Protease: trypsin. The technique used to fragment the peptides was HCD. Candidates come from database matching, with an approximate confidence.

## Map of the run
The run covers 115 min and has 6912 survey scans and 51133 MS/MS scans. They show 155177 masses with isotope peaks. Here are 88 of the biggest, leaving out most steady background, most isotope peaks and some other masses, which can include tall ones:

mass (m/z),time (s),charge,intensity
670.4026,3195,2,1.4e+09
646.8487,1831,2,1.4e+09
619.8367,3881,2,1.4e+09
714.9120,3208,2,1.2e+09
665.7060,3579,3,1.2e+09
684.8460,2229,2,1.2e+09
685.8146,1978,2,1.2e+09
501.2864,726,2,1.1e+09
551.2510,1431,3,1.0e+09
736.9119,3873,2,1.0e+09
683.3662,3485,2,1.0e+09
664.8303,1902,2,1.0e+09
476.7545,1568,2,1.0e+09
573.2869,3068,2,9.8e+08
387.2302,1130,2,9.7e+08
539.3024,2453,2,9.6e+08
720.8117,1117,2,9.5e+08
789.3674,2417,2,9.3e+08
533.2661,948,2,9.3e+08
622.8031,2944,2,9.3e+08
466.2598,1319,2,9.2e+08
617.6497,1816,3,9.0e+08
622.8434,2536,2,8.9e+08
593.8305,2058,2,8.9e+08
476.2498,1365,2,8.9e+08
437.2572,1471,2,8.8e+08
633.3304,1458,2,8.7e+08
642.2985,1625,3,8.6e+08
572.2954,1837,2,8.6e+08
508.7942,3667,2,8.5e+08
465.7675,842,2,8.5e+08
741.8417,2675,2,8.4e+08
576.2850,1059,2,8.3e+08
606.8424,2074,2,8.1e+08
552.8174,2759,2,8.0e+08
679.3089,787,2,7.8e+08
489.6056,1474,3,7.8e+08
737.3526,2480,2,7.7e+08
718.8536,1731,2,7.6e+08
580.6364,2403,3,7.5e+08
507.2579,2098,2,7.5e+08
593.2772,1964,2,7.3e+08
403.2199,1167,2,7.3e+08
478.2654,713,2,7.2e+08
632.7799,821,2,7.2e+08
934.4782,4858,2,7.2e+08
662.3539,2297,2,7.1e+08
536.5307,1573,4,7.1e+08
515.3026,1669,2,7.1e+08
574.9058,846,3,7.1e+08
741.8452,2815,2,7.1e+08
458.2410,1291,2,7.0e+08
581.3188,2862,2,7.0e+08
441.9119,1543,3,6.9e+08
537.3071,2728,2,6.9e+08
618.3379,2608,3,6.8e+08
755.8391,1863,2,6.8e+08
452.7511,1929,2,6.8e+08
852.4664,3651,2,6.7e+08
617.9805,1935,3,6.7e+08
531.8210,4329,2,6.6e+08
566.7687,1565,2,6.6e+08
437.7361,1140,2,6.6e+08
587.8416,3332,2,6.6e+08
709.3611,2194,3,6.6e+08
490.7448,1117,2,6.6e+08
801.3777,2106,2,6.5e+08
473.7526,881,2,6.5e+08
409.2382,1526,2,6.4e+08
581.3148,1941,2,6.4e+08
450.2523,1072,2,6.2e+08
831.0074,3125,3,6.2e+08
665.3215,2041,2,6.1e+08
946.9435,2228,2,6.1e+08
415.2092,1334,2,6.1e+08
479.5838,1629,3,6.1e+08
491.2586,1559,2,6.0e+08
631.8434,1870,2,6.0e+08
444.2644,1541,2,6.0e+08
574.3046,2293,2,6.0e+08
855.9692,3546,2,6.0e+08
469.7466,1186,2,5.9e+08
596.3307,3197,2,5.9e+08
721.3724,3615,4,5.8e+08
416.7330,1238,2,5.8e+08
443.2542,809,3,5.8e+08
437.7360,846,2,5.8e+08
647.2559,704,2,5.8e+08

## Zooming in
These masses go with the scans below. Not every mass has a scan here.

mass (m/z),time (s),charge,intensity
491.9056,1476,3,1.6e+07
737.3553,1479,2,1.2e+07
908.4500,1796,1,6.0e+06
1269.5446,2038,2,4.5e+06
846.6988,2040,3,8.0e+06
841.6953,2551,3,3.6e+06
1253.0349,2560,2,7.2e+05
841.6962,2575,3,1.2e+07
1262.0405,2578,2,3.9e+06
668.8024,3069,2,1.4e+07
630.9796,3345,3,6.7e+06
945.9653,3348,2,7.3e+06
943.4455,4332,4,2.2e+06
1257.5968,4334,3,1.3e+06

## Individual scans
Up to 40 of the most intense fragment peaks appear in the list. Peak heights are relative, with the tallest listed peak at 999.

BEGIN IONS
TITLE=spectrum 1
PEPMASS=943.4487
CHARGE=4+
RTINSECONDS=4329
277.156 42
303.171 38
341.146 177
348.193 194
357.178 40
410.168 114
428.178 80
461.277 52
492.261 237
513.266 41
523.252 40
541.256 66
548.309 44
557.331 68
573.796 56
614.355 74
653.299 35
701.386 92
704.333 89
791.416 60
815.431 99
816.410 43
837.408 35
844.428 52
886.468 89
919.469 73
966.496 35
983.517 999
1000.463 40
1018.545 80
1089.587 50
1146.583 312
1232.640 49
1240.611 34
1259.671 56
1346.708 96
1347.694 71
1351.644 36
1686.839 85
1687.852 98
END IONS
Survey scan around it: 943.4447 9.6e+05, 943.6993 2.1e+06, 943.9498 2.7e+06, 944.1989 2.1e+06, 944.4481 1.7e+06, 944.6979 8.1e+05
Peptide matches:
- AIYLSGWQVAADANSAGDMYPDQSLYPANSGPELAK (highly likely)
Fragment ions:
m/z 557.33: y5
m/z 614.36: y6
m/z 701.39: y7
m/z 815.43: y8
m/z 886.47: y9
m/z 983.52: y10
m/z 492.26: y10++
m/z 1146.58: y11
m/z 573.80: y11++
m/z 1259.67: y12
m/z 1346.71: y13
m/z 1686.84: y16
m/z 348.19: b3
m/z 461.28: b4
m/z 548.31: b5
m/z 791.42: b7
m/z 919.47: b8
m/z 1018.55: b9
m/z 1089.59: b10
m/z 966.50: y10-NH3
m/z 277.16: int. IY
m/z 341.15: int. PDQ
m/z 357.18: int. VAAD
m/z 428.18: int. PDQS
m/z 704.33: int. PDQSLY
m/z 1687.85: y16 13C

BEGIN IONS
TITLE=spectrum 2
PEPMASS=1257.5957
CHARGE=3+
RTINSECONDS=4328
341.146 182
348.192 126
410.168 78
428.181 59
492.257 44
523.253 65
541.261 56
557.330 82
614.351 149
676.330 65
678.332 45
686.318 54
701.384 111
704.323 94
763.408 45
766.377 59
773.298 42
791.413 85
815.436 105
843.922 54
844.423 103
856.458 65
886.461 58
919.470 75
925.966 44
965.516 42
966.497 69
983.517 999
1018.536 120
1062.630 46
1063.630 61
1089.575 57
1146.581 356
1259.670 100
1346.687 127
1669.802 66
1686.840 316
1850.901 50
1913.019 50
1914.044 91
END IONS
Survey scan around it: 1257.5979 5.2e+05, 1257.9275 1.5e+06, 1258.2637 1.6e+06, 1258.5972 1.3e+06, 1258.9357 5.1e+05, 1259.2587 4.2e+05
The same neutral mass as scan 1, at another charge and at about the same time. Recurring here: scan 1's y7, y8, y9, y10, y10++, y11, y12 and y16.
Peptide matches:
- AIYLSGWQVAADANSAGDMYPDQSLYPANSGPELAK (highly likely)
Fragment ions:
m/z 557.33: y5
m/z 614.35: y6
m/z 701.38: y7
m/z 815.44: y8
m/z 886.46: y9
m/z 983.52: y10
m/z 492.26: y10++
m/z 1146.58: y11
m/z 1259.67: y12
m/z 1686.84: y16
m/z 843.92: y16++
m/z 348.19: b3
m/z 791.41: b7
m/z 919.47: b8
m/z 1018.54: b9
m/z 1089.58: b10
m/z 1346.69: b13
m/z 965.52: y10-H2O
m/z 966.50: y10-NH3
m/z 1669.80: y16-NH3
m/z 341.15: int. PDQ
m/z 428.18: int. PDQS
m/z 541.26: int. PDQSL
m/z 704.32: int. PDQSLY
m/z 844.42: y16++ 13C

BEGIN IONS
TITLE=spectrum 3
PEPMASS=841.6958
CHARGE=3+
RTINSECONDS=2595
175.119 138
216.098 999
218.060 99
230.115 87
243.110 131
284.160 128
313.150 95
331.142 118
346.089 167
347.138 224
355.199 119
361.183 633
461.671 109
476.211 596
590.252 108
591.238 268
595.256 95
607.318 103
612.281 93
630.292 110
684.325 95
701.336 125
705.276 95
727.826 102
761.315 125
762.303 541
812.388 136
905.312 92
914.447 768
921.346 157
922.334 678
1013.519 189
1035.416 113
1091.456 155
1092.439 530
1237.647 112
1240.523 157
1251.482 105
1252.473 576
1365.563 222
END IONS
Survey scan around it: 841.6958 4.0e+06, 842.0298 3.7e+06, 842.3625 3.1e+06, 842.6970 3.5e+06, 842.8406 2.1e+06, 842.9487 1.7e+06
Peptide matches:
- TNMPSVASQNQLC(cam)GLC(cam)GNN(deam)DGER (highly likely)
- TNMPSVASQNQLC(cam)GLC(cam)GN(deam)NDGER (less likely)
Same sequence; the site is what is uncertain.
Fragment ions, taking the likeliest candidate:
m/z 175.12: y1
m/z 361.18: y3
m/z 476.21: y4
m/z 591.24: y5
m/z 705.28: y6
m/z 762.30: y7
m/z 922.33: y8
m/z 461.67: y8++
m/z 1035.42: y9
m/z 1092.44: y10
m/z 1252.47: y11
m/z 1365.56: y12
m/z 216.10: b2
m/z 347.14: b3
m/z 630.29: b6
m/z 701.34: b7
m/z 905.31: y8-NH3
m/z 612.28: b6-H2O
m/z 218.06: int. C(cam)G
m/z 243.11: int. QN
m/z 284.16: int. PSV
m/z 331.14: int. LC(cam)G
m/z 355.20: int. PSVA

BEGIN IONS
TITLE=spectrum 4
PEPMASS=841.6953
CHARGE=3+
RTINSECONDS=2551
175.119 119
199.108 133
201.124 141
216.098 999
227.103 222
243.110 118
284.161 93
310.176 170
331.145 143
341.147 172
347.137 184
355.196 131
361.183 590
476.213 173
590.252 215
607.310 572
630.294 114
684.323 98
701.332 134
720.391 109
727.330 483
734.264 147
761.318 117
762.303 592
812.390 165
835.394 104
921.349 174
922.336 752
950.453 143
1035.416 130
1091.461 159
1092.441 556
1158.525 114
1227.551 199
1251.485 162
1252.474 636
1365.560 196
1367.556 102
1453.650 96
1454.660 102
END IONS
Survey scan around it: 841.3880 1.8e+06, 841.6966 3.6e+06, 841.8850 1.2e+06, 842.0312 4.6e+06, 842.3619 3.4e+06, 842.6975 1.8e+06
The same precursor as scan 3. A modification may sit on another residue here, which would move the fragments between the two sites. The peaks in common include that scan's y3, y4, y7, y8, y9, y10, y11 and y12.
Peptide matches:
- TNMPSVASQNQLC(cam)GLC(cam)GN(deam)NDGER (highly likely)
- TNMPSVASQNQLC(cam)GLC(cam)GNN(deam)DGER (less likely)
Same sequence; the site is what is uncertain.
Fragment ions, taking the likeliest candidate:
m/z 175.12: y1
m/z 361.18: y3
m/z 476.21: y4
m/z 590.25: y5
m/z 762.30: y7
m/z 922.34: y8
m/z 1035.42: y9
m/z 1092.44: y10
m/z 1252.47: y11
m/z 1365.56: y12
m/z 216.10: b2
m/z 347.14: b3
m/z 630.29: b6
m/z 701.33: b7
m/z 1158.53: b11
m/z 243.11: int. QN
m/z 284.16: int. PSV
m/z 331.15: int. LC(cam)G
m/z 355.20: int. PSVA

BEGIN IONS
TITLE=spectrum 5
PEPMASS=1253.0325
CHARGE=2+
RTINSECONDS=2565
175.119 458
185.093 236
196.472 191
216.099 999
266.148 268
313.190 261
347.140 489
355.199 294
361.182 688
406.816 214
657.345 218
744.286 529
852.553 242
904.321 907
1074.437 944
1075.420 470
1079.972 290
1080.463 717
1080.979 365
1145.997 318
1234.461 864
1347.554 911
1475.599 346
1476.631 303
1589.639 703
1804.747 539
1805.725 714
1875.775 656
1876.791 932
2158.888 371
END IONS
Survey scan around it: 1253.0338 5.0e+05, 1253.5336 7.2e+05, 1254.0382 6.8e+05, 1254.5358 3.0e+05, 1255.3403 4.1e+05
Peptide matches:
- TNMPSVASQNQLC(cam)GLC(cam)GN(-nh3)NDGER (less likely)
- TNMPSVASQNQLC(cam)GLC(cam)GNN(-nh3)DGER (less likely)
Same sequence; the site is what is uncertain.
Fragment ions, taking the likeliest candidate:
m/z 175.12: y1
m/z 361.18: y3
m/z 744.29: y7
m/z 904.32: y8
m/z 1074.44: y10
m/z 1234.46: y11
m/z 1347.55: y12
m/z 1475.60: y13
m/z 1589.64: y14
m/z 1804.75: y16
m/z 1875.78: y17
m/z 2158.89: y20
m/z 1079.97: y20++
m/z 216.10: b2
m/z 347.14: b3
m/z 185.09: int. PS
m/z 355.20: int. PSVA
m/z 1876.79: y17 13C

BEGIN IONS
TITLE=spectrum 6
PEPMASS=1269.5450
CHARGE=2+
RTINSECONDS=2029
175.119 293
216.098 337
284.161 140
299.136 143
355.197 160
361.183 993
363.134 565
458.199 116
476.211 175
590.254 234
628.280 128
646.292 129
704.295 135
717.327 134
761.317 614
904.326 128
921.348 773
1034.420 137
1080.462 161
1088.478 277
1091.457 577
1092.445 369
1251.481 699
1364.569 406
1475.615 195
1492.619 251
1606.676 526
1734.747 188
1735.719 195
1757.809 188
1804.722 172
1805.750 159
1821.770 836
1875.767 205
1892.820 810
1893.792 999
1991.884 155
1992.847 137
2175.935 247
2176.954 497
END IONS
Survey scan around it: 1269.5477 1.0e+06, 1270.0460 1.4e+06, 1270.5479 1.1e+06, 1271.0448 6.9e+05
Compared with scan 3, the neutral mass is about 15.01 Da heavier. Recurring here: that scan's b2, y1, y3 and y4.
Peptide matches:
- TNM(ox)PSVASQNQLC(cam)GLC(cam)GNNDGER (almost certain)
Fragment ions:
m/z 175.12: y1
m/z 361.18: y3
m/z 476.21: y4
m/z 590.25: y5
m/z 704.30: y6
m/z 761.32: y7
m/z 921.35: y8
m/z 1034.42: y9
m/z 1091.46: y10
m/z 1251.48: y11
m/z 1364.57: y12
m/z 1492.62: y13
m/z 1606.68: y14
m/z 1734.75: y15
m/z 1821.77: y16
m/z 1892.82: y17
m/z 1991.88: y18
m/z 2175.94: y20
m/z 1088.48: y20++
m/z 216.10: b2
m/z 363.13: b3
m/z 646.29: b6
m/z 717.33: b7
m/z 458.20: y4-H2O
m/z 904.33: y8-NH3
m/z 1475.62: y13-NH3
m/z 1804.72: y16-NH3
m/z 1875.77: y17-NH3
m/z 299.14: b3-CH4SO
m/z 628.28: b6-H2O
m/z 284.16: int. PSV
m/z 355.20: int. PSVA
m/z 2176.95: y20 13C

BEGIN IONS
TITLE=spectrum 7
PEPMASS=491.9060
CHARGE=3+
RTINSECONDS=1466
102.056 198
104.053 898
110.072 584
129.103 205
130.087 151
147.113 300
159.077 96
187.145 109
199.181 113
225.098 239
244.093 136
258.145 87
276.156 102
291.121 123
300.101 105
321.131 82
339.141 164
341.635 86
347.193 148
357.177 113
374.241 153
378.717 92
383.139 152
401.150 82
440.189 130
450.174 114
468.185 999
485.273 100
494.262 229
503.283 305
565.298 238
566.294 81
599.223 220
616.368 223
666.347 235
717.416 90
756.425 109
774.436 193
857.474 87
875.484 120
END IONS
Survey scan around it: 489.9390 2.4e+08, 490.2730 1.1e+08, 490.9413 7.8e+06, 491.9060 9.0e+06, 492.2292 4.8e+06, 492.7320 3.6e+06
Peptide matches:
- HSNEMTGTIENIK (almost certain)
Fragment ions:
m/z 147.11: y1
m/z 374.24: y3
m/z 503.28: y4
m/z 616.37: y5
m/z 717.42: y6
m/z 774.44: y7
m/z 875.48: y8
m/z 225.10: b2
m/z 339.14: b3
m/z 468.19: b4
m/z 599.22: b5
m/z 129.10: y1-H2O
m/z 130.09: y1-NH3
m/z 485.27: y4-H2O
m/z 756.43: y7-H2O
m/z 378.72: y7-H2O++
m/z 857.47: y8-H2O
m/z 321.13: b3-H2O
m/z 450.17: b4-H2O
m/z 341.64: b6-H2O++
m/z 440.19: a4
m/z 159.08: int. TG
m/z 244.09: int. NE
m/z 357.18: int. IEN
m/z 102.06: imm(E)
m/z 104.05: imm(M)
m/z 110.07: imm(H)
Looks chimeric with: EGMTAFAEK (2+), giving y2 276.16, y3 347.19, y4 494.26, y5 565.30, y6 666.35

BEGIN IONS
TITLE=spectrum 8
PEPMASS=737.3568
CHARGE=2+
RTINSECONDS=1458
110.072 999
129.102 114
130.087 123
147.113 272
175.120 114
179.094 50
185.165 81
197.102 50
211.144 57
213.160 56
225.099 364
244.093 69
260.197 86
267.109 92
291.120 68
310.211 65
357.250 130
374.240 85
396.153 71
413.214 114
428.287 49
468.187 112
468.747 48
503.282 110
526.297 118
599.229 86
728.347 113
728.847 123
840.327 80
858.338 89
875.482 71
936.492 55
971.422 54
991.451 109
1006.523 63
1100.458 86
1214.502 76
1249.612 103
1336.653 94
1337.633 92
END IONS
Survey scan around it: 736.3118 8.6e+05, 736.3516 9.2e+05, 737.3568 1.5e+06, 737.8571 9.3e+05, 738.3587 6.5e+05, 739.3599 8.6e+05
The same neutral mass as scan 7, at another charge and at about the same time. The peaks in common include scan 7's b2, b4, b5, y1, y3, y4 and y8.
Peptide matches:
- HSNEMTGTIENIK (almost certain)
Fragment ions:
m/z 147.11: y1
m/z 260.20: y2
m/z 374.24: y3
m/z 503.28: y4
m/z 875.48: y8
m/z 1006.52: y9
m/z 1249.61: y11
m/z 1336.65: y12
m/z 225.10: b2
m/z 468.19: b4
m/z 599.23: b5
m/z 858.34: b8
m/z 971.42: b9
m/z 1100.46: b10
m/z 1214.50: b11
m/z 129.10: y1-H2O
m/z 130.09: y1-NH3
m/z 840.33: b8-H2O
m/z 197.10: a2
m/z 728.35: parent-H2O++
m/z 728.85: parent-NH3++
m/z 244.09: int. NE
m/z 110.07: imm(H)

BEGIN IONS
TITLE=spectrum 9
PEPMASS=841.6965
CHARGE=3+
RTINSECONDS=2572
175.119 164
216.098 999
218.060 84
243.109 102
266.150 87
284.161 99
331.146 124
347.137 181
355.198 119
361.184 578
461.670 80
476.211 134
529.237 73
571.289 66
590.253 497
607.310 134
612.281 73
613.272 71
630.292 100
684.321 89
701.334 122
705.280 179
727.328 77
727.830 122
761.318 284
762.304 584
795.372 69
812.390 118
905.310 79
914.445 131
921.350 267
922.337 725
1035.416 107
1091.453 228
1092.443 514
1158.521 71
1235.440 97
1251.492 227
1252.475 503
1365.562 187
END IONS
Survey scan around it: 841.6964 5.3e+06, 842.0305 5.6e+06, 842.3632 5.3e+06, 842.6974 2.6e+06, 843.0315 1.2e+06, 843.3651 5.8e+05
Same precursor as scan 3 and at about the same time. A modification may sit on another residue here, which would move the fragments between the two sites. The peaks in common include scan 3's y6, y7, y8, y8++, y9, y10, y11 and y12.
Peptide matches:
- TNMPSVASQNQLC(cam)GLC(cam)GN(deam)NDGER (highly likely)
Fragment ions:
m/z 175.12: y1
m/z 361.18: y3
m/z 476.21: y4
m/z 590.25: y5
m/z 705.28: y6
m/z 762.30: y7
m/z 922.34: y8
m/z 461.67: y8++
m/z 1035.42: y9
m/z 1092.44: y10
m/z 1252.48: y11
m/z 1365.56: y12
m/z 216.10: b2
m/z 347.14: b3
m/z 630.29: b6
m/z 701.33: b7
m/z 1158.52: b11
m/z 905.31: y8-NH3
m/z 1235.44: y11-NH3
m/z 612.28: b6-H2O
m/z 613.27: b6-NH3
m/z 218.06: int. C(cam)G
m/z 243.11: int. QN
m/z 266.15: int. PSV-H2O
m/z 284.16: int. PSV
m/z 331.15: int. LC(cam)G
m/z 355.20: int. PSVA

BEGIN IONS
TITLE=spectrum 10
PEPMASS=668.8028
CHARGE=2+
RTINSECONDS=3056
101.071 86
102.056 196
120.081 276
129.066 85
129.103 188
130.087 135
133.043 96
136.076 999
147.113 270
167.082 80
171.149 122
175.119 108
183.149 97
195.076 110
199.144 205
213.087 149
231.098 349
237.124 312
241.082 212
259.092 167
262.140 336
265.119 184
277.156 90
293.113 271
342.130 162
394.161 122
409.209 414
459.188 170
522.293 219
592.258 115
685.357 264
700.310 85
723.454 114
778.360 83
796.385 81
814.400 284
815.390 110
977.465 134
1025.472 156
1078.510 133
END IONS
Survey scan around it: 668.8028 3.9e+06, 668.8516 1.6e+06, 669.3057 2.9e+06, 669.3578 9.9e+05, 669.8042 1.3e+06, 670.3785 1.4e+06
Peptide matches:
- EETYEYLFDK (almost certain)
Fragment ions:
m/z 147.11: y1
m/z 262.14: y2
m/z 409.21: y3
m/z 522.29: y4
m/z 685.36: y5
m/z 814.40: y6
m/z 977.47: y7
m/z 1078.51: y8
m/z 259.09: b2
m/z 129.10: y1-H2O
m/z 130.09: y1-NH3
m/z 796.39: y6-H2O
m/z 241.08: b2-H2O
m/z 342.13: b3-H2O
m/z 102.06: a1
m/z 231.10: a2
m/z 237.12: int. TY-CO
m/z 265.12: int. TY
m/z 277.16: int. YL
m/z 293.11: int. YE
m/z 394.16: int. ETY
m/z 120.08: imm(F)
m/z 136.08: imm(Y)

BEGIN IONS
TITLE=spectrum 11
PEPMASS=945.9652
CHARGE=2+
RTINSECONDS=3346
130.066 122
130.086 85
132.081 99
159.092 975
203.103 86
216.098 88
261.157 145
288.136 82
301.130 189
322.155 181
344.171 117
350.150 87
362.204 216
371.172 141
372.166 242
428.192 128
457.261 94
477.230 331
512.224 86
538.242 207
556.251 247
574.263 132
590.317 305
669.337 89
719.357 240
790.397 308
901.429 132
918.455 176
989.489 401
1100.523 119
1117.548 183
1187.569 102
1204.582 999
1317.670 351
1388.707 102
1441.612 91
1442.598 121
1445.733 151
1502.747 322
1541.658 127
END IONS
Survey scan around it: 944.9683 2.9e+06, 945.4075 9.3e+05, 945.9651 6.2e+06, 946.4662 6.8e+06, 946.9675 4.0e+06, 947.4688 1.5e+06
Peptide matches:
- TTWGGAISQAQAELDTNK (almost certain)
Fragment ions:
m/z 261.16: y2
m/z 362.20: y3
m/z 477.23: y4
m/z 590.32: y5
m/z 719.36: y6
m/z 790.40: y7
m/z 918.46: y8
m/z 989.49: y9
m/z 1117.55: y10
m/z 1204.58: y11
m/z 1317.67: y12
m/z 1388.71: y13
m/z 1445.73: y14
m/z 1502.75: y15
m/z 203.10: b2
m/z 574.26: b6
m/z 130.09: y1-NH3
m/z 901.43: y8-NH3
m/z 1100.52: y10-NH3
m/z 1187.57: y11-NH3
m/z 371.17: b3-H2O
m/z 428.19: b4-H2O
m/z 556.25: b6-H2O
m/z 669.34: b7-H2O
m/z 216.10: int. SQ
m/z 288.14: int. TW
m/z 301.13: int. WGG
m/z 372.17: int. WGGA
m/z 159.09: imm(W)

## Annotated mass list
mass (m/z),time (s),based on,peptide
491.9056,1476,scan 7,HSNEMTGTIENIK
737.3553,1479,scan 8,HSNEMTGTIENIK
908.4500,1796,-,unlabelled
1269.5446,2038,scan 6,TNM(ox)PSVASQNQLC(cam)GLC(cam)GNNDGER
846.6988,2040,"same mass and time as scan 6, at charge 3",TNM(ox)PSVASQNQLC(cam)GLC(cam)GNNDGER
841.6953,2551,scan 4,TNMPSVASQNQLC(cam)GLC(cam)GN(deam)NDGER (site uncertain)
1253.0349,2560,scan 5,TNMPSVASQNQLC(cam)GLC(cam)GN(-nh3)NDGER (only a guess)
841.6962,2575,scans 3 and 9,TNMPSVASQNQLC(cam)GLC(cam)GN(deam)NDGER
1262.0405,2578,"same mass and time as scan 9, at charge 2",TNMPSVASQNQLC(cam)GLC(cam)GN(deam)NDGER
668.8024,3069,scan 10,EETYEYLFDK
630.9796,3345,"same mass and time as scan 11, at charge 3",TTWGGAISQAQAELDTNK
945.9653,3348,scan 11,TTWGGAISQAQAELDTNK
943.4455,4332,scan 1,AIYLSGWQVAADANSAGDMYPDQSLYPANSGPELAK
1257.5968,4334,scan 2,AIYLSGWQVAADANSAGDMYPDQSLYPANSGPELAK